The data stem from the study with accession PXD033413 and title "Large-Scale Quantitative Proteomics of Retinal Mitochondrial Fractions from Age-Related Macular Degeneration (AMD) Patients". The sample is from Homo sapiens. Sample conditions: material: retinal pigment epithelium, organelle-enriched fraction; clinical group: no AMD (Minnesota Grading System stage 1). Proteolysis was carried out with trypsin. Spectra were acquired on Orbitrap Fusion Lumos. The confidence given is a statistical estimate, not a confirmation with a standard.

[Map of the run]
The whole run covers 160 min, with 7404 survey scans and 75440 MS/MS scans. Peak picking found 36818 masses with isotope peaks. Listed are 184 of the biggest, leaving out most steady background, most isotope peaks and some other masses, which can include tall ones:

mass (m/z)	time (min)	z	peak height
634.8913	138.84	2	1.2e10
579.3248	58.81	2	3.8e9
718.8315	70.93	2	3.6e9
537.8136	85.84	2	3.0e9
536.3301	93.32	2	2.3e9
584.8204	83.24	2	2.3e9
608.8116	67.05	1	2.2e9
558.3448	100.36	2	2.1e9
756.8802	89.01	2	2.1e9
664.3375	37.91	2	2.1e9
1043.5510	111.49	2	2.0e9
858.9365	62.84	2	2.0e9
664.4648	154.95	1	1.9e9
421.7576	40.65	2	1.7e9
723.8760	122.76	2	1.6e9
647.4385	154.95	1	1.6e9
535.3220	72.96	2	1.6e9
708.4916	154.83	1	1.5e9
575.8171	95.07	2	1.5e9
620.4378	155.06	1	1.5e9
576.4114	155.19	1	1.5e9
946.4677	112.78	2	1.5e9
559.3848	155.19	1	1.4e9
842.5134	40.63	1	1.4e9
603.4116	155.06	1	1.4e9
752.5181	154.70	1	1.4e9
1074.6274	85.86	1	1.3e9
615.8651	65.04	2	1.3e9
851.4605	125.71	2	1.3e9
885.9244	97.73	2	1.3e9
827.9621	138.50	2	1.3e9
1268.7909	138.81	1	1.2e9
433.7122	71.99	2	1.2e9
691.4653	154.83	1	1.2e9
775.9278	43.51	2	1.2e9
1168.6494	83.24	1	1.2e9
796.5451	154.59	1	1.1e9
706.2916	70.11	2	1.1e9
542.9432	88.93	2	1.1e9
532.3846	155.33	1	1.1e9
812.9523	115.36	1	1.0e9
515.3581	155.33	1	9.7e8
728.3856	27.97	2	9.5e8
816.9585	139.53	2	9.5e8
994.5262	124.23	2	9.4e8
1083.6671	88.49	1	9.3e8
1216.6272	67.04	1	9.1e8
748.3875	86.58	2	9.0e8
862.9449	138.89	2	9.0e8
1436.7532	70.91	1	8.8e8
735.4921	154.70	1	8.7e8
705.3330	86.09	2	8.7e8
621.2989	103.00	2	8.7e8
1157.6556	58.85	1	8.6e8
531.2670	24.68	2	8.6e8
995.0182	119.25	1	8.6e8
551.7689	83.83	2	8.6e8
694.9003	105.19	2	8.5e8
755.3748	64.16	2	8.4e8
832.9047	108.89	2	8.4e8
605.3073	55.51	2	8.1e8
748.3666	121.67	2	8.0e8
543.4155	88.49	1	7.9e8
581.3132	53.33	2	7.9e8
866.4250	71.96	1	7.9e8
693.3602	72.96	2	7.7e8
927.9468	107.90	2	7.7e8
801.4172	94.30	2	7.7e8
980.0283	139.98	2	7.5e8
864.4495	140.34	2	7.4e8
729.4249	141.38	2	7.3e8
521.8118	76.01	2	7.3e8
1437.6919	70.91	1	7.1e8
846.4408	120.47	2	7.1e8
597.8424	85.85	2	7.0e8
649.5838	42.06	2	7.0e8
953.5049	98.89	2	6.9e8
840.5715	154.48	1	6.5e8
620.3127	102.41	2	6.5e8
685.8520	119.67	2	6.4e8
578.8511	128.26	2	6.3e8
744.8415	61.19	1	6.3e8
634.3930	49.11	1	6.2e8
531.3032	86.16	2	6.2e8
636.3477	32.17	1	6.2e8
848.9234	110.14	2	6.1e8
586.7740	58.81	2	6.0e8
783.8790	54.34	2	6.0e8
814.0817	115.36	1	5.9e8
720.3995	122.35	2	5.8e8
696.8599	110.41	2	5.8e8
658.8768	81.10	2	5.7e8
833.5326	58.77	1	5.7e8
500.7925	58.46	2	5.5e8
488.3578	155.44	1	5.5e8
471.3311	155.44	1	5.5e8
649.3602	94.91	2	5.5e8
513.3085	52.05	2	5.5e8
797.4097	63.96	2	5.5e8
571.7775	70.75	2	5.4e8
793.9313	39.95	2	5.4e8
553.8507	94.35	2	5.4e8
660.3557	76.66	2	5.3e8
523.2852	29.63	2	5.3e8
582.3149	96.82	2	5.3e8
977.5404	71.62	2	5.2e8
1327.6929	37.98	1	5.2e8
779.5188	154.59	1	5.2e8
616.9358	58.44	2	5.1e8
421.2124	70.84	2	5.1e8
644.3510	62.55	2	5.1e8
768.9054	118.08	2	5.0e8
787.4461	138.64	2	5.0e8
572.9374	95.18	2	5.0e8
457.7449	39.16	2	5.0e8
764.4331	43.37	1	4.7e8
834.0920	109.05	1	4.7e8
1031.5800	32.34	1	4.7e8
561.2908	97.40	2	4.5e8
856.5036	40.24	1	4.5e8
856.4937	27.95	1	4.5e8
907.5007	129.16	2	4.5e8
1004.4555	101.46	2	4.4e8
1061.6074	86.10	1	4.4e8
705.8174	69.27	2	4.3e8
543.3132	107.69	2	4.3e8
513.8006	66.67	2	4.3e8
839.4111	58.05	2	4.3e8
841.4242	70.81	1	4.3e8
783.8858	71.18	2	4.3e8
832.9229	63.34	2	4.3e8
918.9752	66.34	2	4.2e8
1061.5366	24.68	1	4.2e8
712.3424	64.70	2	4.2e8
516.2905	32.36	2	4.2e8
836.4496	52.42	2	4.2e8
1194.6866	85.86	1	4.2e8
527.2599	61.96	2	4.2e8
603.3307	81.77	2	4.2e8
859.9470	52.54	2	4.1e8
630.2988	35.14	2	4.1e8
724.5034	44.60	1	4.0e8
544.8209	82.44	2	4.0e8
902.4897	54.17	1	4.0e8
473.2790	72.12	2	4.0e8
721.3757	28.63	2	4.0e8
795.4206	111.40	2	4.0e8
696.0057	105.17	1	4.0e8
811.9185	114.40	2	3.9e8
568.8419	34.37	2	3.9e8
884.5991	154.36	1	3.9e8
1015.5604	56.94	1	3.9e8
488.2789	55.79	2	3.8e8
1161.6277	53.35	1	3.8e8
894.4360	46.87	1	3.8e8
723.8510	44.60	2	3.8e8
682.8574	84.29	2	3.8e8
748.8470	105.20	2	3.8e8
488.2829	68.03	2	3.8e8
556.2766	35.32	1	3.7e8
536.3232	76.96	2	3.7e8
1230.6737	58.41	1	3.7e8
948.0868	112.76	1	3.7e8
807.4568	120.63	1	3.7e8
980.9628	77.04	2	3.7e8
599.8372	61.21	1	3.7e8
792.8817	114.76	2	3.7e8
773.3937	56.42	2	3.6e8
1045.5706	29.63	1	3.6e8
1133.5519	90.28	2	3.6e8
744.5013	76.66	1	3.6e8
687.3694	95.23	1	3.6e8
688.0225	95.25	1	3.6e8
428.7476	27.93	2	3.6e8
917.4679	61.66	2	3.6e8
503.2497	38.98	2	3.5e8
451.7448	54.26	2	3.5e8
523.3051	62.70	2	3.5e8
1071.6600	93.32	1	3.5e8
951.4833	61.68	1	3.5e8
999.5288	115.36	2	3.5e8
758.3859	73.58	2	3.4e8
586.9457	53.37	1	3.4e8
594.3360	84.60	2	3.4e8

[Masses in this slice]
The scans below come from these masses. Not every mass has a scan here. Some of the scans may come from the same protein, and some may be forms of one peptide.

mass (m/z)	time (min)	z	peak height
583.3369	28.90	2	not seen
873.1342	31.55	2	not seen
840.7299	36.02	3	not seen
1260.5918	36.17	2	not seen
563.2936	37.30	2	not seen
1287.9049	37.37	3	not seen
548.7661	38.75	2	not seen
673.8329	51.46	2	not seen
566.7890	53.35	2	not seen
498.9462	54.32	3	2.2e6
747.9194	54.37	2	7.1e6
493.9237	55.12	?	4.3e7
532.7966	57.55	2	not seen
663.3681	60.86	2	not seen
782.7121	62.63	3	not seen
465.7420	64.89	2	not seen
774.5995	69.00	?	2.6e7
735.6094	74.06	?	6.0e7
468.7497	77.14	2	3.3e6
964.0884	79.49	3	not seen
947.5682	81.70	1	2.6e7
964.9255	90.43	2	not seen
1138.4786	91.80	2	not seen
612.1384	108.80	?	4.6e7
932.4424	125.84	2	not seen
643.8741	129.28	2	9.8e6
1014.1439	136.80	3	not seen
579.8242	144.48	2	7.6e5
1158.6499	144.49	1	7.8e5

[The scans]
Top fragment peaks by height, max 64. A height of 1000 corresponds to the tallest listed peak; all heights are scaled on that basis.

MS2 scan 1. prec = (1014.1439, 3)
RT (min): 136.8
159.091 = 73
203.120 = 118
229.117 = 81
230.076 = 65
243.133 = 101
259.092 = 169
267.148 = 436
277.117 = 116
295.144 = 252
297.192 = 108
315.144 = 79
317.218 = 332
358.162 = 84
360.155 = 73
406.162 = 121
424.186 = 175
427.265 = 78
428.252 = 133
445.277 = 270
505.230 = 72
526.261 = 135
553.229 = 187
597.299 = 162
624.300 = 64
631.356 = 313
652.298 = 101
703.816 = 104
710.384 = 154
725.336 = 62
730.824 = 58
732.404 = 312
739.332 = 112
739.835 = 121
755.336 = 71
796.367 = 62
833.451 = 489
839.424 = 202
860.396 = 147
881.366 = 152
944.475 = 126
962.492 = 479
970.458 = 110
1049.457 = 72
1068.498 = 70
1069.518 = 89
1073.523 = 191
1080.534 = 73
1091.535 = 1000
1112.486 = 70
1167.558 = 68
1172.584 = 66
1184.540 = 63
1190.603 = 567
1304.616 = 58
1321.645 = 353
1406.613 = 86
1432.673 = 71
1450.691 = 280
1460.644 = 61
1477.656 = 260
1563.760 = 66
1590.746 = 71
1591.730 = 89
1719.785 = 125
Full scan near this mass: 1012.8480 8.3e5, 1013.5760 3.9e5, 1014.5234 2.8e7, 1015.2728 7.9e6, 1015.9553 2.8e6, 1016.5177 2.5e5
Peak labels: 159.091: immonium W; 229.117: internal EV; 230.076: internal ND; 243.133: internal LE; 259.092: internal EE; 267.148: a2; 277.117: internal FE; 295.144: b2; 297.192: internal PAK; 315.144: internal WQ; 317.218: y3; 358.162: internal EEV; 406.162: internal FEE; 424.186: b3; 427.265: y4-H2O; 428.252: y4-NH3; 445.277: y4; 505.230: internal FEEV; 526.261: internal PAKND; 553.229: b4; 597.299: internal PAKNDA; 624.300: a5; 631.356: y5; 652.298: b5; 703.816: b12++; 730.824: b13-NH3++; 732.404: y6; 739.332: b13++; 739.835: b13++ iso1; 833.451: y7; 860.396: b15++; 881.366: b7; 944.475: y8-H2O; 962.492: y8; 1049.457: b9; 1073.523: y9-H2O; 1080.534: y19++; 1091.535: y9; 1172.584: y10-H2O; 1190.603: y10; 1304.616: y11-NH3; 1321.645: y11; 1406.613: b12; 1432.673: y12-H2O; 1450.691: y12; 1460.644: b13-NH3; 1477.656: b13; 1563.760: y13; 1590.746: b14; 1719.785: b15
Best hit: FFEEVNDPAKNDALEMVEETTWQGLK
Chance of being right: 99%
Protein: Very long-chain specific acyl-CoA dehydrogenase, mitochondrial (ACADVL, P49748)

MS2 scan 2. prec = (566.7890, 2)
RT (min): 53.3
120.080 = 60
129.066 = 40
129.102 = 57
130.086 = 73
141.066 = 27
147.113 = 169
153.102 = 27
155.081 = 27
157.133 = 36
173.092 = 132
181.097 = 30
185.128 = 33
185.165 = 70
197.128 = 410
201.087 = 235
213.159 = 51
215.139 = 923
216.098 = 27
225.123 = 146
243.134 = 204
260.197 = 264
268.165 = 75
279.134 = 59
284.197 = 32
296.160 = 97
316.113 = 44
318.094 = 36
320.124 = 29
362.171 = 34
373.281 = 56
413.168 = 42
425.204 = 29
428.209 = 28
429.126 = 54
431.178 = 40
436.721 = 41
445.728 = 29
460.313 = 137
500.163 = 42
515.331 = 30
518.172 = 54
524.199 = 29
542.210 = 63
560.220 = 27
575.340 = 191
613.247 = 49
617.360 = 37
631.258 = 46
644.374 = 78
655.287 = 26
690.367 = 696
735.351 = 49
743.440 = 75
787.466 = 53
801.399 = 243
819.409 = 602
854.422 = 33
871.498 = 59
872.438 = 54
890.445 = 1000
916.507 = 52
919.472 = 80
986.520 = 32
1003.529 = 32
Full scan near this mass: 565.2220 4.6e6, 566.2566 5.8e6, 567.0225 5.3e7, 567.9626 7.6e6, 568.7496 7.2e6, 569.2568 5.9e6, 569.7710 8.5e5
Peak labels: 129.102: y1-H2O; 130.086: y1-NH3; 147.113: y1; 157.133: internal LA-CO; 173.092: internal AE-CO; 185.128: internal LA; 201.087: internal AE; 215.139: a2; 225.123: b2-H2O; 243.134: b2; 260.197: y2; 296.160: b3-H2O; 316.113: internal AED; 318.094: internal DDS; 373.281: y3; 425.204: b4-H2O; 431.178: internal DDSI; 436.721: y8-H2O++; 445.728: y8++; 460.313: y4; 575.340: y5; 690.367: y6; 801.399: y7-H2O; 819.409: y7; 872.438: y8-H2O; 890.445: y8; 1003.529: y9
Best hit: ELAEDDSILK
Chance of being right: 99%
Protein: ATP synthase F(0) complex subunit e, mitochondrial (ATP5ME, P56385)

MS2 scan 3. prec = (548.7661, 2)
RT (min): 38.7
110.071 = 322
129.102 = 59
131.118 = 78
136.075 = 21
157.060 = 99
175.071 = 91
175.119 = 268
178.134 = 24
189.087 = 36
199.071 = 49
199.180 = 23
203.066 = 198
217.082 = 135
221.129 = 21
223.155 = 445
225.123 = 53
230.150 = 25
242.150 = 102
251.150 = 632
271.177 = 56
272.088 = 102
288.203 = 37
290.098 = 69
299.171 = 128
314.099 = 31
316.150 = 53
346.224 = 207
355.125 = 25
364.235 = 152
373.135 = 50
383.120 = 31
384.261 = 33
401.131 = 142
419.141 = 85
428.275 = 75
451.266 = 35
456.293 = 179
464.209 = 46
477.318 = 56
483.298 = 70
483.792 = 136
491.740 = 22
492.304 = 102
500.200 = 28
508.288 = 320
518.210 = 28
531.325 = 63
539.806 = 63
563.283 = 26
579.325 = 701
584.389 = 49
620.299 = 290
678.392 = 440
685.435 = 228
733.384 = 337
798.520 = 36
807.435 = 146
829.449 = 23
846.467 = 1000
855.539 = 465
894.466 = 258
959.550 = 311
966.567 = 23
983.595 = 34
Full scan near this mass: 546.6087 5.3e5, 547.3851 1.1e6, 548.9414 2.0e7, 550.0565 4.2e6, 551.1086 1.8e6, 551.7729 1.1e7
Peak labels: 136.075: immonium Y; 175.071: a2; 175.119: y1; 203.066: b2; 271.177: y2-NH3; 272.088: b3-H2O; 288.203: y2; 290.098: b3; 316.150: internal SEV; 401.131: b4-H2O; 419.141: b4; 451.266: y3; 500.200: b5-H2O; 508.288: y4; 518.210: b5; 579.325: y5; 678.392: y6; 807.435: y7; 894.466: y8
Best hit: SDSEVAGYIR
Chance of being right: 99%
Protein: Probable serine carboxypeptidase CPVL (CPVL, Q9H3G5)
Likely also present: HLLIGVSSDR/2 at m/z 548.81, with 251.150: b2; 364.235: b3; 464.209: y4; 477.318: b4; 620.299: y6; 733.384: y7; 846.467: y8; 959.550: y9

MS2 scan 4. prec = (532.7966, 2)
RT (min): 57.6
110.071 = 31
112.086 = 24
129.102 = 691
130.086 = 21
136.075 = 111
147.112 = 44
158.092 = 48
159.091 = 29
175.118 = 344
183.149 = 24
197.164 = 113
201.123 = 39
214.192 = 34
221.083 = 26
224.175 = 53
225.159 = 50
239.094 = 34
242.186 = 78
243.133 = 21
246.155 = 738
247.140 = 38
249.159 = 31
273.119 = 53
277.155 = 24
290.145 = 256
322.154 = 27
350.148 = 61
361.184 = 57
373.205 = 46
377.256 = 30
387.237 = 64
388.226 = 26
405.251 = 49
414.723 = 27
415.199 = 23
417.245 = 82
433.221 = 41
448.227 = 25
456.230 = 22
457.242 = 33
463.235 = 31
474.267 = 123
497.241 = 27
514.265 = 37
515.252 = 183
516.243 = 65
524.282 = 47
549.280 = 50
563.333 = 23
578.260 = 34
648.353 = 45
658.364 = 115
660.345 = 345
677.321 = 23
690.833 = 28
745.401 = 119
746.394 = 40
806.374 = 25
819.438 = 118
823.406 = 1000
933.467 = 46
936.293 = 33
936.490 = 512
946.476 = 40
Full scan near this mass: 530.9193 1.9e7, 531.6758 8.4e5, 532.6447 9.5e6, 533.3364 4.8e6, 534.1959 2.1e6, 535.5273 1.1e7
Peak labels: 112.086: immonium R-NH3; 136.075: immonium Y; 158.092: y1-NH3; 159.091: immonium W; 175.118: y1; 214.192: a2; 224.175: b2-H2O; 225.159: b2-NH3; 242.186: b2; 246.155: y2; 249.159: internal LY-CO; 277.155: internal LY; 322.154: internal YW-CO; 350.148: internal YW; 361.184: y3; 377.256: a3; 387.237: b3-H2O; 388.226: b3-NH3; 405.251: b3; 415.199: internal WLD; 457.242: y4-NH3; 463.235: internal LYW; 474.267: y4; 524.282: precursor-NH3++; 578.260: internal YWLD; 660.345: y5; 806.374: y6-NH3; 819.438: b6; 823.406: y6; 936.490: y7
Best hit: KLYWLDAR
Chance of being right: 99%
Protein: Low-density lipoprotein receptor-related protein 2 (LRP2, P98164)

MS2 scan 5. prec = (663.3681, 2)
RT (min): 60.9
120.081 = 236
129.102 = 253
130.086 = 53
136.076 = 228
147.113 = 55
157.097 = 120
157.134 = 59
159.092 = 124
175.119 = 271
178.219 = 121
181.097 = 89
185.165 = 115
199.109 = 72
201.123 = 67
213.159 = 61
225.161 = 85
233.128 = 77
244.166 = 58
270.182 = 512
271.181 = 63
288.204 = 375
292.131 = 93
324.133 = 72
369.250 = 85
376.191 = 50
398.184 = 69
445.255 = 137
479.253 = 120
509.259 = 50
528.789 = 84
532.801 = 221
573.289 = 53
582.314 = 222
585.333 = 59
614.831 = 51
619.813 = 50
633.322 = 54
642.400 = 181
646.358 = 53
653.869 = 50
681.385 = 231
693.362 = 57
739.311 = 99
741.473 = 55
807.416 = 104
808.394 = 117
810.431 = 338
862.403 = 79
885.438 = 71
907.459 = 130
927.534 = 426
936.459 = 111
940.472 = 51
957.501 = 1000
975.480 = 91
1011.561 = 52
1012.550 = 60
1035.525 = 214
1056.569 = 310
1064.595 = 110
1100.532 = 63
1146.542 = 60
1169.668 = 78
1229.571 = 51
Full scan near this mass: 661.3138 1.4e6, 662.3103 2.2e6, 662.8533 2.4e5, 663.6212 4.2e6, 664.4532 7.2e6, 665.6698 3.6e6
Peak labels: 120.081: immonium F; 129.102: a2; 157.097: b2; 175.119: y1; 270.182: b3; 369.250: b4; 376.191: internal VFE; 445.255: y4; 479.253: y8++; 528.789: y9++; 582.314: y5; 585.333: y10++; 681.385: y6; 810.431: y7; 940.472: y8-NH3; 957.501: y8; 1035.525: b10-NH3; 1056.569: y9; 1169.668: y10
Best hit: GVLVFEVHNGVR
Chance of being right: 99%
Protein: Tyrosine-protein phosphatase non-receptor type 13 (PTPN13, Q12923)

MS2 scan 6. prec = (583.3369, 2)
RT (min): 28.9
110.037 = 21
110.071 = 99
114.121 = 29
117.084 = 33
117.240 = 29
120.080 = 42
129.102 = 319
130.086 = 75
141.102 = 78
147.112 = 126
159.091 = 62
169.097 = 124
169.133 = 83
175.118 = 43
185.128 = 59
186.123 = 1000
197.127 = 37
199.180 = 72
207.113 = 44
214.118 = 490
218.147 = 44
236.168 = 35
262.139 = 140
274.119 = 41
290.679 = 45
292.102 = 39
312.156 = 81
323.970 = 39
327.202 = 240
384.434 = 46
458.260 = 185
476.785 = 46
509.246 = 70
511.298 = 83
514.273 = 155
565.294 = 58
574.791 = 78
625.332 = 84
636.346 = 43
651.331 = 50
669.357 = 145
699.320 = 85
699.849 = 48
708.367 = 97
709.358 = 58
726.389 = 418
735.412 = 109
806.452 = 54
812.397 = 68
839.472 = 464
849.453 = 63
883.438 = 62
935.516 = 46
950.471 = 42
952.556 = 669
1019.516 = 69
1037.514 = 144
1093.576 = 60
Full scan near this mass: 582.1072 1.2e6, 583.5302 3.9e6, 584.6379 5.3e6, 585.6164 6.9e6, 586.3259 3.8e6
Peak labels: 110.071: immonium H; 129.102: y1-H2O; 130.086: y1-NH3; 147.112: y1; 186.123: a2; 214.118: b2; 218.147: y2; 327.202: b3; 476.785: y9++; 511.298: y5; 709.358: y7-NH3; 726.389: y7; 839.472: y8; 849.453: b8; 952.556: y9
Best hit: NVLLTNGHVAK
Chance of being right: 99%
Protein: Macrophage colony-stimulating factor 1 receptor (CSF1R, P07333)

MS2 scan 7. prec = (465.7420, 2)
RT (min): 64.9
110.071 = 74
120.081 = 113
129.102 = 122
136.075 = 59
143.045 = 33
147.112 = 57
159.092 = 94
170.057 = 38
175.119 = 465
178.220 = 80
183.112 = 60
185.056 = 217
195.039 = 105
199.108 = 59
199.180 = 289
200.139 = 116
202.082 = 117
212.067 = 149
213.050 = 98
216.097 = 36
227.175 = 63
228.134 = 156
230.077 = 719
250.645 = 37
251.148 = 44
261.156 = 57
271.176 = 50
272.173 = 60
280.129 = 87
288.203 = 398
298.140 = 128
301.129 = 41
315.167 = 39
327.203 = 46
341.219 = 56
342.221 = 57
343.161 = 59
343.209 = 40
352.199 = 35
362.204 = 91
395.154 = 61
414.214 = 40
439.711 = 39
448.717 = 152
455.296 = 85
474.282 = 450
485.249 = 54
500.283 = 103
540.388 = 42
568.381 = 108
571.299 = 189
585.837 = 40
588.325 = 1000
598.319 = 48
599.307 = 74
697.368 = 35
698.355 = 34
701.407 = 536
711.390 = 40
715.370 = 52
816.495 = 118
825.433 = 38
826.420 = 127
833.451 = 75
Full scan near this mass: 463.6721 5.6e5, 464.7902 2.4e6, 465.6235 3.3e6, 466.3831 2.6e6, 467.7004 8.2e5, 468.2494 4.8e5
Peak labels: 159.092: immonium W; 175.119: y1; 200.139: internal NI-CO; 202.082: a2; 212.067: b2-H2O; 213.050: b2-NH3; 228.134: internal NI; 230.077: b2; 271.176: y2-NH3; 288.203: y2; 301.129: internal NW; 315.167: a3; 343.161: b3; 414.214: internal INW; 474.282: y3; 571.299: y4-NH3; 588.325: y4; 701.407: y5
Best hit: DNINWLR
Chance of being right: 99%
Protein: Low-density lipoprotein receptor-related protein 2 (LRP2, P98164)

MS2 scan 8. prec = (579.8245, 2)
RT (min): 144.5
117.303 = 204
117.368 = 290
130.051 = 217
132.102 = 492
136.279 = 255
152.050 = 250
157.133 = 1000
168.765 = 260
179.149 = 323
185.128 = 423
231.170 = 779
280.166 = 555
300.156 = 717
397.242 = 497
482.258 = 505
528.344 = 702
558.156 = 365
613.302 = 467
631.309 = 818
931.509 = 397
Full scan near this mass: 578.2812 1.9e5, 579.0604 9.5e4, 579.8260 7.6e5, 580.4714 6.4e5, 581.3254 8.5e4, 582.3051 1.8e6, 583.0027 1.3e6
Peak labels: 132.102: y1; 157.133: a2; 185.128: b2; 231.170: y2; 300.156: b3; 397.242: internal PSLV; 528.344: y5; 613.302: b6-H2O; 631.309: b6
Best hit: ALDMSLPSLVL
Chance of being right: 99%
Protein: Tyrosine-protein phosphatase non-receptor type 13 (PTPN13, Q12923)

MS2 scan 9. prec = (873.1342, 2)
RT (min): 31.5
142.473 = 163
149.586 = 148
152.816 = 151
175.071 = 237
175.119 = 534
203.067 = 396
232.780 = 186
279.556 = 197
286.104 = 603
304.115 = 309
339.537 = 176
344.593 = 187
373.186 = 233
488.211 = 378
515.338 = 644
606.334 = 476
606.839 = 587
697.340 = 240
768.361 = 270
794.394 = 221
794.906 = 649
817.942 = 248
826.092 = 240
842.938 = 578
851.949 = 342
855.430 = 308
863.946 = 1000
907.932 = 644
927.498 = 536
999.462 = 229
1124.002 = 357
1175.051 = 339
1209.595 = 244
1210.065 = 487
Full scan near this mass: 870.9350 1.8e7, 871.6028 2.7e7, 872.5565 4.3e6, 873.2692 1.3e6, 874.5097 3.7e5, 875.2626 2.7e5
Peak labels: none made
Best hit: unidentified

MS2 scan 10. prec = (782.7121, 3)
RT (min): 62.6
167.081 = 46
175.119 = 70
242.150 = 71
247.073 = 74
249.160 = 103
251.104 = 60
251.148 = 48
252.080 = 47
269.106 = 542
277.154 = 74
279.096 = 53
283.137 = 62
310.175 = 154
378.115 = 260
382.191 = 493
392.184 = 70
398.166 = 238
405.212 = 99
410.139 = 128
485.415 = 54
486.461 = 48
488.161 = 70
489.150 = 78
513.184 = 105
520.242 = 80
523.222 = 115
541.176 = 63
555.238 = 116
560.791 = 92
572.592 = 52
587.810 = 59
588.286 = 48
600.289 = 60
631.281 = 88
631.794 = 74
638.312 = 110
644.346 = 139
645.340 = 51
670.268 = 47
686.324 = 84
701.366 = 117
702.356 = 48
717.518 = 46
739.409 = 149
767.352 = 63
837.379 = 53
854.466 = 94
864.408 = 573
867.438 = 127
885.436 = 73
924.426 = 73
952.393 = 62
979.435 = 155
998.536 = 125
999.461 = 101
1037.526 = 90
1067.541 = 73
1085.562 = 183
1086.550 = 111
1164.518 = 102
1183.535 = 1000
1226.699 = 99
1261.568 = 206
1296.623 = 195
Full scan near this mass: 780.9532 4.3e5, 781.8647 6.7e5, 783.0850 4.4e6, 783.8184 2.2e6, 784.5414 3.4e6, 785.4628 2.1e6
Peak labels: 283.137: internal PGQ; 310.175: y2; 398.166: internal PGQD; 555.238: internal PEGGVD; 631.281: y12++; 638.312: y6; 644.346: b6; 701.366: b7; 767.352: y7; 864.408: y8; 867.438: b9-H2O; 885.436: b9; 979.435: y9; 998.536: b10; 1067.541: b11-H2O; 1085.562: b11; 1164.518: y11; 1261.568: y12
Best hit: KAEAMLGPSLSPGQDPEGGVDYK
Chance of being right: 99%
Protein: Macrophage colony-stimulating factor 1 receptor (CSF1R, P07333)

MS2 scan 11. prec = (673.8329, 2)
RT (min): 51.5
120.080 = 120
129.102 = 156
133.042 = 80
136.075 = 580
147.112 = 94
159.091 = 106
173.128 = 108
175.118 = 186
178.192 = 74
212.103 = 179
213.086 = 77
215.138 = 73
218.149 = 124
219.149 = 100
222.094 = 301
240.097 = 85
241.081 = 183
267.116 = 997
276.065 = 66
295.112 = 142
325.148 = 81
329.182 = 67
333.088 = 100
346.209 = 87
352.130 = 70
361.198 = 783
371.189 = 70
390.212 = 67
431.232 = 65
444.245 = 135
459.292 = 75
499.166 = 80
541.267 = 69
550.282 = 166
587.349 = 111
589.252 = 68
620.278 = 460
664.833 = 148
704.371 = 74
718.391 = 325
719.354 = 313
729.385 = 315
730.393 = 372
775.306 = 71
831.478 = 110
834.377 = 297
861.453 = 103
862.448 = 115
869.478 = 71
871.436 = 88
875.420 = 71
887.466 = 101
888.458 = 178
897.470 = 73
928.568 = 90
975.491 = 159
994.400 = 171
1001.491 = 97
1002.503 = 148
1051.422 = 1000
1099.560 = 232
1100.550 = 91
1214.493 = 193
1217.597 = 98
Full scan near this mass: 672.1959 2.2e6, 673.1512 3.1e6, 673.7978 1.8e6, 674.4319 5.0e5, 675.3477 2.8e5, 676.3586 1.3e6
Peak labels: 129.102: y1-H2O; 147.112: y1; 218.149: y2; 240.097: b2-H2O; 241.081: b2-NH3; 329.182: y3-NH3; 346.209: y3; 459.292: y4; 499.166: b4-NH3; 587.349: y5; 664.833: precursor-H2O++; 718.391: y6; 831.478: y7
Best hit: QEEELMQLQAK
Chance of being right: 90%
Protein: Tyrosine-protein phosphatase non-receptor type 13 (PTPN13, Q12923)

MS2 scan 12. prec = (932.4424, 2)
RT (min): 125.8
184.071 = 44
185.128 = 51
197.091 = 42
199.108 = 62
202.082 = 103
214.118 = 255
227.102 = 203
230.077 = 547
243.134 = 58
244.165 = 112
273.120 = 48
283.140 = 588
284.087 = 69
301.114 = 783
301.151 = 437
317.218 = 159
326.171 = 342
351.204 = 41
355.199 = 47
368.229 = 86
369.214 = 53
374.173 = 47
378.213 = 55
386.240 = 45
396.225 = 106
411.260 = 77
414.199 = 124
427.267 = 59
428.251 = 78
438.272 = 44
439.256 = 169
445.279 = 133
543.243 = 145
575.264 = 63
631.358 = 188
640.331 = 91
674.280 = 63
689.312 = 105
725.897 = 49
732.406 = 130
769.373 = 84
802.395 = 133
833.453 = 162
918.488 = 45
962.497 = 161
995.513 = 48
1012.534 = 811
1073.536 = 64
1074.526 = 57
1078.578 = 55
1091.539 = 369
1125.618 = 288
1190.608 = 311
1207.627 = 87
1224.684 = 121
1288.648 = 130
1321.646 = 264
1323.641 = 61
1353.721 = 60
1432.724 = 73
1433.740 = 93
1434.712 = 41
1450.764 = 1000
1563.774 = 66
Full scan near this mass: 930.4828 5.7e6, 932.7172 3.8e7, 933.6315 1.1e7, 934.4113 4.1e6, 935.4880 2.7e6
Relative to scan 1, this peptide measures about 1176.54 Da lighter. Shared peaks include that scan's y5, y6, y7, y8, y9, y10, y11 and y13. Shifted by that mass: that scan's b12 to 230.077 (b2 here), b13 to 301.114 (b3 here), b14 to 414.199 (b4 here), b15 to 543.243 (b5 here).
Peak labels: 202.082: a2; 230.077: b2; 273.120: a3; 284.087: b3-NH3; 301.114: b3; 317.218: y3; 374.173: internal LEM; 414.199: b4; 427.267: y4-H2O; 428.251: y4-NH3; 445.279: y4; 543.243: b5; 631.358: y5; 674.280: b6; 732.406: y6; 833.453: y7; 962.497: y8; 1073.536: y9-H2O; 1091.539: y9; 1190.608: y10; 1321.646: y11; 1563.774: y13
Best hit: NDALEMVEETTWQGLK
Chance of being right: 99%
Protein: Very long-chain specific acyl-CoA dehydrogenase, mitochondrial (ACADVL, P49748)
Likely also present: VNSLPEVLPILNSDEPK/2 at m/z 932.51, with 214.118: b2; 244.165: y2; 301.151: b3; 575.264: y5; 640.331: b6; 689.312: y6; 802.395: y7; 1012.534: y9; 1125.618: y10; 1224.684: y11; 1353.721: y12

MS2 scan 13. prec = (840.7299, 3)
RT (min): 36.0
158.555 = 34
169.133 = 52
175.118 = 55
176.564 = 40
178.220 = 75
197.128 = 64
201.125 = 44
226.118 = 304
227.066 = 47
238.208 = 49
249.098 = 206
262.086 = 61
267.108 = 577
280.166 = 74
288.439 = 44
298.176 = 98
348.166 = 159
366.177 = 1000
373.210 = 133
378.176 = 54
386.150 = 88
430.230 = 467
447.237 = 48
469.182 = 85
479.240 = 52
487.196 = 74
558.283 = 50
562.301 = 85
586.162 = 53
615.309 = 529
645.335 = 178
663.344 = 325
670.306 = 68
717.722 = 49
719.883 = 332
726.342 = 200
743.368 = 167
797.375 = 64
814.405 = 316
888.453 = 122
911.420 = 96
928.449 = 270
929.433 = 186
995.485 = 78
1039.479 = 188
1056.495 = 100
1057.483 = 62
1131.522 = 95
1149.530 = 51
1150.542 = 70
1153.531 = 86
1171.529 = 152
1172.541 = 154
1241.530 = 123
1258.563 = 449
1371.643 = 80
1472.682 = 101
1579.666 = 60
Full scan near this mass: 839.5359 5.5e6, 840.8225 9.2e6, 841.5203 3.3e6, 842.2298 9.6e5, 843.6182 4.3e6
Peak labels: 169.133: internal VP-CO; 197.128: internal VP; 226.118: internal PQ; 249.098: b2-H2O; 262.086: internal C(+57.02)T; 267.108: b2; 280.166: internal PVT-H2O; 298.176: internal PVT; 348.166: b3-H2O; 366.177: b3; 373.210: y3; 386.150: internal PQC(+57.02); 430.230: y4; 487.196: internal TPQC(+57.02); 558.283: y5; 562.301: b5; 615.309: y6; 645.335: b6-H2O; 663.344: b6; 726.342: y7-NH3; 743.368: y7; 797.375: y8-NH3; 814.405: y8; 888.453: b8; 911.420: y9-NH3; 928.449: y9; 929.433: y17++; 1039.479: y10-NH3; 1056.495: y10; 1131.522: b10-H2O; 1149.530: b10; 1150.542: b10 iso1; 1153.531: y11-H2O; 1171.529: y11; 1172.541: y11 iso1; 1241.530: y12-NH3; 1258.563: y12; 1371.643: y13; 1472.682: y14
Best hit: EHVPVTPQC(+57.02)TLSDQNAQGQGPEK
Chance of being right: 99%
Protein: Tyrosine-protein phosphatase non-receptor type 13 (PTPN13, Q12923)

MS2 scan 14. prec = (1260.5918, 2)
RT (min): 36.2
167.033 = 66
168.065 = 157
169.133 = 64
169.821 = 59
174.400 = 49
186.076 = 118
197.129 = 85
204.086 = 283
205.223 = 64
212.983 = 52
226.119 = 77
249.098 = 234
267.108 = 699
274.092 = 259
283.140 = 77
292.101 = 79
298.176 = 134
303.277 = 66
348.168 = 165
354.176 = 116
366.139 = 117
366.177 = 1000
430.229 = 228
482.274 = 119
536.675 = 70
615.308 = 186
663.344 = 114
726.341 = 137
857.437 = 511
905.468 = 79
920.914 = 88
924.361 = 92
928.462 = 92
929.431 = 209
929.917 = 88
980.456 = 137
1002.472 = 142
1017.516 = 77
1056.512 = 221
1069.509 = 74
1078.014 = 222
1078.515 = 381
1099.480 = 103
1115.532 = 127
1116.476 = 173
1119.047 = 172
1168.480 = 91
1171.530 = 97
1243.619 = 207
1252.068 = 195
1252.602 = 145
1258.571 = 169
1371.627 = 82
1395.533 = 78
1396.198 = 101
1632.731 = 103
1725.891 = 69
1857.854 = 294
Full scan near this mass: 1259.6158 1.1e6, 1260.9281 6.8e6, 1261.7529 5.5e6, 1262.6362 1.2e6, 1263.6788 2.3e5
The same neutral mass as scan 13, in a different charge state and at about the same time. Shared peaks include scan 13's y4, y6, y9, y10, y11, y12, y13 and y17++.
Peak labels: 169.133: internal VP-CO; 197.129: internal VP; 226.119: internal PQ; 249.098: b2-H2O; 267.108: b2; 283.140: internal QGP; 298.176: internal PVT; 348.168: b3-H2O; 366.177: b3; 430.229: y4; 615.308: y6; 663.344: b6; 726.341: y7-NH3; 920.914: y17-NH3++; 928.462: y9; 929.431: y17++; 1056.512: y10; 1069.509: y20-NH3++; 1078.014: y20++; 1078.515: y20++ iso1; 1119.047: y21-NH3++; 1171.530: y11; 1252.068: precursor-NH3++; 1258.571: y12; 1371.627: y13; 1632.731: y15; 1857.854: y17
Best hit: EHVPVTPQC(+57.02)TLSDQNAQGQGPEK
Chance of being right: 99%
Protein: Tyrosine-protein phosphatase non-receptor type 13 (PTPN13, Q12923)

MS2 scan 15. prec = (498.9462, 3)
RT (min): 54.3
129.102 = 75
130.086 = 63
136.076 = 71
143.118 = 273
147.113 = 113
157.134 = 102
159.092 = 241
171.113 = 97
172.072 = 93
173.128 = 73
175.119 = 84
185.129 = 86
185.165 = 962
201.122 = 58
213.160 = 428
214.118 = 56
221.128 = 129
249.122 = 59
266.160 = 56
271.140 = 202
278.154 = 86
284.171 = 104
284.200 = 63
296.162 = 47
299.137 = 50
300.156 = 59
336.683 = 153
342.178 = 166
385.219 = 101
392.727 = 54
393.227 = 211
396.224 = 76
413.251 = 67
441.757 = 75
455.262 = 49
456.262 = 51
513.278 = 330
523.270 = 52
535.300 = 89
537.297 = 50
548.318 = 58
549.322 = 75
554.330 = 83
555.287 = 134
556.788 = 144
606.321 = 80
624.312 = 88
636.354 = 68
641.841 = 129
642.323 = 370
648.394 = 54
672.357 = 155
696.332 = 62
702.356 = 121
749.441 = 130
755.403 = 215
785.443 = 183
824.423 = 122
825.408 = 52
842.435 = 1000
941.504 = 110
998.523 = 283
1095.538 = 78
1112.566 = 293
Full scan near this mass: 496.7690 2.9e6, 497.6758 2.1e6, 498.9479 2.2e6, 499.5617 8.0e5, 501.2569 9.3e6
Peak labels: 129.102: y1-H2O; 130.086: y1-NH3; 143.118: internal AV-CO; 147.113: y1; 157.134: internal LA-CO; 171.113: internal AV; 172.072: internal NG; 173.128: internal SL-CO; 185.129: internal LA; 185.165: a2; 201.122: internal SL; 213.160: b2; 214.118: internal VN; 266.160: y2-H2O; 271.140: internal VNG; 284.171: y2; 284.200: b3; 300.156: internal LEG; 342.178: internal AVNG; 385.219: y3; 513.278: y5; 537.297: b6-NH3; 554.330: b6; 556.788: y11++; 606.321: y12++; 624.312: y6-H2O; 641.841: y13++; 642.323: y6; 755.403: y7; 824.423: y8-H2O; 825.408: y8-NH3; 842.435: y8; 941.504: y9; 998.523: y10; 1095.538: y11-NH3; 1112.566: y11
Best hit: VLAVNGVSLEGATHK
Chance of being right: 99%
Protein: Tyrosine-protein phosphatase non-receptor type 13 (PTPN13, Q12923)

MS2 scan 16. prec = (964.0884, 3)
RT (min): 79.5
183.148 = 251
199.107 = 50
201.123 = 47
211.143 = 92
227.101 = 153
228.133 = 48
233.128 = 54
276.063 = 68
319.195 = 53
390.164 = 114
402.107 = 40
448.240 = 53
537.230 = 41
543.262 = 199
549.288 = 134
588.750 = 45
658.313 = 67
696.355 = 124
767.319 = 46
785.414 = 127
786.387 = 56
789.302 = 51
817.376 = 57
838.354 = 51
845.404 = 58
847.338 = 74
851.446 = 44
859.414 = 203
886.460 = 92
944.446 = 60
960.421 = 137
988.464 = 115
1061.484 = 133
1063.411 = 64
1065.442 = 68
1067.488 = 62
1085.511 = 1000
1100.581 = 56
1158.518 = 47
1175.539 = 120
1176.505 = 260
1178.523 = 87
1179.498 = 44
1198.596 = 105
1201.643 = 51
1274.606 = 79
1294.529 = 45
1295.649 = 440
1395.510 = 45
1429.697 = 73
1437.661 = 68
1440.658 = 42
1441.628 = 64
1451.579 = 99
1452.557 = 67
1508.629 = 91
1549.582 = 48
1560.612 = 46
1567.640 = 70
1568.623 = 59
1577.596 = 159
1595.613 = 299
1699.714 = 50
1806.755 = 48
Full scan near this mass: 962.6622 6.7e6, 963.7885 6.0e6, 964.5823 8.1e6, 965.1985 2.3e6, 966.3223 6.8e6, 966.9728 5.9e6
Peak labels: 183.148: internal PL-CO; 199.107: internal PE-CO; 201.123: b2; 211.143: internal PL; 227.101: internal PE; 276.063: internal DC(+57.02); 319.195: y3; 390.164: internal PEY; 448.240: y4; 537.230: internal PEYF; 543.262: y9++; 549.288: y5; 588.750: b10++; 696.355: y6; 767.319: internal PEYFTE; 789.302: b14-H2O++; 845.404: b7; 859.414: y7; 960.421: b8; 988.464: y8; 1061.484: b9; 1067.488: y9-H2O; 1085.511: y9; 1176.505: b10; 1198.596: y10; 1295.649: y11; 1451.579: b12; 1577.596: b14-H2O; 1595.613: b14
Best hit: LSEERTEDTDC(+57.02)DGSPLPEYFTEATK
Chance of being right: 99%
Protein: Tyrosine-protein phosphatase non-receptor type 13 (PTPN13, Q12923)
Likely also present: IVQTYHVNMAGTNPYTTITPQEINGK/3 at m/z 964.15, with 785.414: y7; 886.460: y8; 1201.643: y11; 1429.697: b13

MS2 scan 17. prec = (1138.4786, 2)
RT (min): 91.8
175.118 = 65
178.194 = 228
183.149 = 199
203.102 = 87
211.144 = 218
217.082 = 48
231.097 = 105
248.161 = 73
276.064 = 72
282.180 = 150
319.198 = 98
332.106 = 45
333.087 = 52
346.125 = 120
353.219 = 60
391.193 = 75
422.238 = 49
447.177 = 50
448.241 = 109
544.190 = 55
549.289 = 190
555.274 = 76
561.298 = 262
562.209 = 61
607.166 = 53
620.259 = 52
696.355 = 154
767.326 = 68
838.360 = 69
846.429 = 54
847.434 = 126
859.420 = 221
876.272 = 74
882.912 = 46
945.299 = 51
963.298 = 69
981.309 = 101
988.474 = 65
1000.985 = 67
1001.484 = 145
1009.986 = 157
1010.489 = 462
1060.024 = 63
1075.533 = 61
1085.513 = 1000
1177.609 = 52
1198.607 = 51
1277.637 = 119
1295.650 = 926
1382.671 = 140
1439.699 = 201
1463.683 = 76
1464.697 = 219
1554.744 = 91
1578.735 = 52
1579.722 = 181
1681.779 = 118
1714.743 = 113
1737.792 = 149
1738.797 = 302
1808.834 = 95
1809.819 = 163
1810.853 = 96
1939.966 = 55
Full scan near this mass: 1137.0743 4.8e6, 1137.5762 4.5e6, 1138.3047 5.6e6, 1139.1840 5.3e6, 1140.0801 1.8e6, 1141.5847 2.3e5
Against scan 16, this peptide measures about 614.30 Da lighter. Shared peaks include that scan's y4, y5, y6, y7, y8, y9, y10 and y11. Shifted by that mass: scan 16's b7 to 231.097 (b2 here), b8 to 346.125 (b3 here), b9 to 447.177 (b4 here), b10 to 562.209 (b5 here), b14 to 981.309 (b9 here).
Peak labels: 183.149: internal PL-CO; 203.102: a2; 211.144: internal PL; 217.082: internal DT; 231.097: b2; 248.161: y2; 276.064: internal DC(+57.02); 319.198: y3; 332.106: internal DTD; 333.087: internal C(+57.02)DG; 346.125: b3; 447.177: b4; 448.241: y4; 544.190: b5-H2O; 549.289: y5; 562.209: b5; 696.355: y6; 767.326: internal PEYFTE; 859.420: y7; 876.272: b8-H2O; 963.298: b9-H2O; 981.309: b9; 988.474: y8; 1085.513: y9; 1198.607: y10; 1277.637: y11-H2O; 1295.650: y11; 1382.671: y12; 1439.699: y13; 1554.744: y14; 1714.743: y15
Best hit: TEDTDC(+57.02)DGSPLPEYFTEATK
Chance of being right: 99%
Protein: Tyrosine-protein phosphatase non-receptor type 13 (PTPN13, Q12923)

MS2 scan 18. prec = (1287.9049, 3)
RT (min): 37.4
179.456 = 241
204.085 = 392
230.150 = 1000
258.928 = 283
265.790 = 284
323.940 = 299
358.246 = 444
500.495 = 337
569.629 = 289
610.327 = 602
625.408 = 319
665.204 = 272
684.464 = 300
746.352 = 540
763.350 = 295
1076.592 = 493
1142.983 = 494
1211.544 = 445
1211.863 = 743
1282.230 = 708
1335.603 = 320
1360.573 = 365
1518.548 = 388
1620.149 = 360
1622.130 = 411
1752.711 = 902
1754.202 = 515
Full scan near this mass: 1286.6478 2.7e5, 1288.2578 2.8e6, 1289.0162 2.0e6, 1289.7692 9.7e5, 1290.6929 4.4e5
Peak labels: 230.150: b2; 358.246: b3; 610.327: y5; 625.408: b6; 1282.230: precursor-NH3+++; 1360.573: y24++; 1752.711: y32++
Best hit: TKKPGISDVTDYSDRGDSDMDEATYSSSQDHQTPK
Chance of being right: 60%
Protein: Tyrosine-protein phosphatase non-receptor type 13 (PTPN13, Q12923), if the peptide is right

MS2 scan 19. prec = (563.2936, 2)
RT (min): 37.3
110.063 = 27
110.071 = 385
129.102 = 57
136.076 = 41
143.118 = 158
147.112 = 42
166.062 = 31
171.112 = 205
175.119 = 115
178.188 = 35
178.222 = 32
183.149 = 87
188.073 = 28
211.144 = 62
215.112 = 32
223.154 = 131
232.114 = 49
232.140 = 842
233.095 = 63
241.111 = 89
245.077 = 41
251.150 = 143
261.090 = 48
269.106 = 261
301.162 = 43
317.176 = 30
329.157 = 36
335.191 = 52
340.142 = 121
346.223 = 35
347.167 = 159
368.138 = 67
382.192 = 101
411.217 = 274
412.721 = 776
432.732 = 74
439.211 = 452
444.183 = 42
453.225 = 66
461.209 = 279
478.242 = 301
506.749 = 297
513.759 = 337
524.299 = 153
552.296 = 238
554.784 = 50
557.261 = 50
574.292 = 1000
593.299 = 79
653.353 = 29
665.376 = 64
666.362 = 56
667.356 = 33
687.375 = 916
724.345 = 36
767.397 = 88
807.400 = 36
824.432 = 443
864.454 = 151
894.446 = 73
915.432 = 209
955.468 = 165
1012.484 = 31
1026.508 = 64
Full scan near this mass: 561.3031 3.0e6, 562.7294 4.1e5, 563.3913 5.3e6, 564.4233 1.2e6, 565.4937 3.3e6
Peak labels: 110.071: immonium H; 143.118: a2; 171.112: b2; 175.119: y1; 215.112: y2-NH3; 223.154: internal HI-CO; 232.140: y2; 241.111: internal MH-CO; 251.150: internal HI; 269.106: internal MH; 329.157: y3-H2O; 340.142: internal AMH; 347.167: y3; 382.192: internal MHI; 411.217: a4; 412.721: y7++; 439.211: b4; 444.183: y4-NH3; 453.225: internal AMHI; 461.209: y4; 478.242: y8++; 513.759: y9++; 524.299: a5; 552.296: b5; 554.784: precursor-NH3++; 557.261: y5-NH3; 574.292: y5; 665.376: b6; 687.375: y6; 824.432: y7; 894.446: b8; 955.468: y8; 1026.508: y9
Best hit: VAMHILNN(+0.98)GR
Chance of being right: 99%
Protein: Very long-chain specific acyl-CoA dehydrogenase, mitochondrial (ACADVL, P49748)

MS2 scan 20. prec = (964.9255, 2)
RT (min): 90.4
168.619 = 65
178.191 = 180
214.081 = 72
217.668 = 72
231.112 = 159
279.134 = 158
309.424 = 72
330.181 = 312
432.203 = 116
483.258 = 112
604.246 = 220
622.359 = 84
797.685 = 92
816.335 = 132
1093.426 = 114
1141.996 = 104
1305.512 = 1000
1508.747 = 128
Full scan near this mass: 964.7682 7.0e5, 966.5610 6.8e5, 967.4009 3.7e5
Peak labels: 231.112: b2-H2O; 330.181: b3-H2O; 432.203: y3; 604.246: y5; 816.335: y7; 1093.426: y9; 1305.512: y11
Best hit: FTVYIPDNYPDGDC(+57.02)PR
Chance of being right: 90%
Protein: AKT-interacting protein (AKTIP, Q9H8T0)

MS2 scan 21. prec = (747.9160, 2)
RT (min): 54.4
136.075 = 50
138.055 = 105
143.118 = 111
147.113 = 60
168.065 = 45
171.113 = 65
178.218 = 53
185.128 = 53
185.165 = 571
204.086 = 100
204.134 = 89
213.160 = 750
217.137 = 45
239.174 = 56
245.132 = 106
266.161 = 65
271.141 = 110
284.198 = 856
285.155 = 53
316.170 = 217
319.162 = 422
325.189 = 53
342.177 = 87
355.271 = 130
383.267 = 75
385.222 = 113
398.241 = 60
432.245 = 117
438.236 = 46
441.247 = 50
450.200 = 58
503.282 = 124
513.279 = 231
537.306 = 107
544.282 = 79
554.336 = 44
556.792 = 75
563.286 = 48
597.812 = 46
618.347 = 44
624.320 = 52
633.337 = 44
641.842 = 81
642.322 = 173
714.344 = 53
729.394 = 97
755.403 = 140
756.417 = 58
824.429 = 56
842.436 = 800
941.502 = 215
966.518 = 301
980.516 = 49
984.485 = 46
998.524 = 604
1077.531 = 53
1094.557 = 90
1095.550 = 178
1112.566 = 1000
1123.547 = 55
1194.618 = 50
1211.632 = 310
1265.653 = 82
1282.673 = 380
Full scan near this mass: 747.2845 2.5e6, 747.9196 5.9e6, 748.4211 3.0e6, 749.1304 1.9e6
Same neutral mass as scan 15, in a different charge state and at about the same time. The peaks in common include scan 15's y6, y7, y8, y9, y10, y11, y11++ and y13++.
Peak labels: 143.118: internal AV-CO; 147.113: y1; 171.113: internal AV; 185.128: internal LA; 185.165: a2; 213.160: b2; 266.161: y2-H2O; 271.141: internal VNG; 284.198: b3; 285.155: internal AVN; 342.177: internal AVNG; 355.271: a4; 383.267: b4; 385.222: y3; 398.241: internal LAVN; 513.279: y5; 537.306: b6-NH3; 554.336: b6; 556.792: y11++; 597.812: y12-NH3++; 624.320: y6-H2O; 633.337: y13-NH3++; 641.842: y13++; 642.322: y6; 755.403: y7; 824.429: y8-H2O; 842.436: y8; 941.502: y9; 980.516: y10-H2O; 998.524: y10; 1094.557: y11-H2O; 1095.550: y11-NH3; 1112.566: y11; 1194.618: b13-NH3; 1211.632: y12; 1265.653: y13-NH3; 1282.673: y13
Best hit: VLAVNGVSLEGATHK
Chance of being right: 99%
Protein: Tyrosine-protein phosphatase non-receptor type 13 (PTPN13, Q12923)

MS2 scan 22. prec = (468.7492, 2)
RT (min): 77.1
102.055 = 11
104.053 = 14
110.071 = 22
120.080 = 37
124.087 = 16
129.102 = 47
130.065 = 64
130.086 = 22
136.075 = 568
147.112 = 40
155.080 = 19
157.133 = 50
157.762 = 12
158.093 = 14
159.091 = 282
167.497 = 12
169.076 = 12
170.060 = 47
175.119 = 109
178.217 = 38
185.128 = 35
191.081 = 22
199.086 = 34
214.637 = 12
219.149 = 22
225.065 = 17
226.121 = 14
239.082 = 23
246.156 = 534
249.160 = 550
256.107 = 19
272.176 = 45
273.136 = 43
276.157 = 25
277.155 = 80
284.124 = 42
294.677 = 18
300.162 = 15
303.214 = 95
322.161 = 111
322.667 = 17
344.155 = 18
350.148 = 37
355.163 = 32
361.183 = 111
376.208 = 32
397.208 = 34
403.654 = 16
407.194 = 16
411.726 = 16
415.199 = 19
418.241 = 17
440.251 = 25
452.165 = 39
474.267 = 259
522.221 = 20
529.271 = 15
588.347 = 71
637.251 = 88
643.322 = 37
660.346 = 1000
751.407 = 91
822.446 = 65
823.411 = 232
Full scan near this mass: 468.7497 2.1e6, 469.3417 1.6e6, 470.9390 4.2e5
Against scan 4, this peptide measures about 128.09 Da lighter. Recurring here: that scan's y1, y2, y3, y4, y5 and y6. Moved by the same mass: scan 4's b3 to 277.155 (b2 here).
Peak labels: 136.075: immonium Y; 158.093: y1-NH3; 159.091: immonium W; 175.119: y1; 246.156: y2; 249.160: a2; 277.155: b2; 322.161: y5-NH3++; 344.155: y3-NH3; 350.148: internal YW; 361.183: y3; 415.199: internal WLD; 474.267: y4; 643.322: y5-NH3; 660.346: y5; 823.411: y6
Best hit: LYWLDAR
Chance of being right: 99%
Protein: Low-density lipoprotein receptor-related protein 2 (LRP2, P98164)

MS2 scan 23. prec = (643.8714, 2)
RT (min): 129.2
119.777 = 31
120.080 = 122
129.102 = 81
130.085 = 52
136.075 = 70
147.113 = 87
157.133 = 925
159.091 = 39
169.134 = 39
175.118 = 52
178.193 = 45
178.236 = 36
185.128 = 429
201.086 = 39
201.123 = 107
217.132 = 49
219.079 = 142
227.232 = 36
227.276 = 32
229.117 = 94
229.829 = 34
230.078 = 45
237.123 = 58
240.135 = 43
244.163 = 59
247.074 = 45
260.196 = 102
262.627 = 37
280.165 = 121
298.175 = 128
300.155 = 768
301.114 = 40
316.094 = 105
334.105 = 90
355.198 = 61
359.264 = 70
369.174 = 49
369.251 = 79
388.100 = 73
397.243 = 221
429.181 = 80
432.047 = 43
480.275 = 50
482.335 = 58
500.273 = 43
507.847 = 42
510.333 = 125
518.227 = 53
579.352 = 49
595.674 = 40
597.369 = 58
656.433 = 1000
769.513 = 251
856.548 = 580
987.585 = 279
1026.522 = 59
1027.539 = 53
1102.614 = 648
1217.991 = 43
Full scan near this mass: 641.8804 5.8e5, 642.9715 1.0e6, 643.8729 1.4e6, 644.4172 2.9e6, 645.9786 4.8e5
Relative to scan 8, the neutral mass is about 128.09 Da heavier. The peaks in common include that scan's b2 and b3. Moved by the same mass: that scan's y1 to 260.196 (y2 here), y2 to 359.264 (y3 here), y5 to 656.433 (y6 here).
Peak labels: 129.102: y1-H2O; 130.085: y1-NH3; 147.113: y1; 157.133: a2; 185.128: b2; 201.123: internal SL; 219.079: internal MS; 229.117: internal LD; 247.074: internal DM; 260.196: y2; 280.165: internal SLP-H2O; 298.175: internal SLP; 300.155: b3; 316.094: internal DMS-H2O; 334.105: internal DMS; 359.264: y3; 397.243: internal PSLV; 518.227: b5; 656.433: y6; 769.513: y7; 856.548: y8; 987.585: y9; 1027.539: b10; 1102.614: y10
Best hit: ALDMSLPSLVLK
Chance of being right: 99%
Protein: Tyrosine-protein phosphatase non-receptor type 13 (PTPN13, Q12923)

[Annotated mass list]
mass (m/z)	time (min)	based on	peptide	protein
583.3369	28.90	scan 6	NVLLTNGHVAK	CSF1R
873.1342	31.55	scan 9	unknown	-
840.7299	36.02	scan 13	EHVPVTPQC(+57.02)TLSDQNAQGQGPEK	PTPN13
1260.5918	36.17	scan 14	EHVPVTPQC(+57.02)TLSDQNAQGQGPEK	PTPN13
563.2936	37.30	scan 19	VAMHILNN(+0.98)GR	ACADVL
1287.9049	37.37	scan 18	TKKPGISDVTDYSDRGDSDMDEATYSSSQDHQTPK (uncertain)	PTPN13, if the peptide is right
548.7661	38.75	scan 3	SDSEVAGYIR	CPVL
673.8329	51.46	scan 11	QEEELMQLQAK	PTPN13
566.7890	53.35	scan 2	ELAEDDSILK	ATP5ME
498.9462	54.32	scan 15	VLAVNGVSLEGATHK	PTPN13
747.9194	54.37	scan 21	VLAVNGVSLEGATHK	PTPN13
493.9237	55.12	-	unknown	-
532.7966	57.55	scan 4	KLYWLDAR	LRP2
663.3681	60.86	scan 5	GVLVFEVHNGVR	PTPN13
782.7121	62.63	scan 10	KAEAMLGPSLSPGQDPEGGVDYK	CSF1R
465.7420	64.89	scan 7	DNINWLR	LRP2
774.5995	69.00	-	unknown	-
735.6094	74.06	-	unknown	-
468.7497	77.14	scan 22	LYWLDAR	LRP2
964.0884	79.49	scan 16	LSEERTEDTDC(+57.02)DGSPLPEYFTEATK	PTPN13
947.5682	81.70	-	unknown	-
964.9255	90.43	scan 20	FTVYIPDNYPDGDC(+57.02)PR	AKTIP
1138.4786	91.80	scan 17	TEDTDC(+57.02)DGSPLPEYFTEATK	PTPN13
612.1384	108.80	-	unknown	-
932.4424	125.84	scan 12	NDALEMVEETTWQGLK	ACADVL
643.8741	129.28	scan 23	ALDMSLPSLVLK	PTPN13
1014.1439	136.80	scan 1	FFEEVNDPAKNDALEMVEETTWQGLK	ACADVL
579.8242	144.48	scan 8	ALDMSLPSLVL	PTPN13
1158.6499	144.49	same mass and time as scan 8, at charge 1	ALDMSLPSLVL	PTPN13

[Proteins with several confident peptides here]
- Scans 1, 12 and 19: 3 peptides of Very long-chain specific acyl-CoA dehydrogenase, mitochondrial (ACADVL, P49748). These scans cover residues 112-137 and 332-341 of its 655 residues.
- Scans 4, 7 and 22: 3 peptides of Low-density lipoprotein receptor-related protein 2 (LRP2, P98164). These scans cover residues 2318-2324 and 3283-3290 of its 4655 residues.
- Scans 5, 8, 11, 13, 14, 15, 16, 17, 21 and 23: 8 peptides of Tyrosine-protein phosphatase non-receptor type 13 (PTPN13, Q12923). These scans cover residues 483-493, 801-812, 1418-1432, 1459-1481, 1950-1961 and 2094-2118 of its 2485 residues. Scan 18 may belong here too.
- Scans 6 and 10: 2 peptides of Macrophage colony-stimulating factor 1 receptor (CSF1R, P07333). These scans cover residues 678-700 and 783-793 of its 972 residues.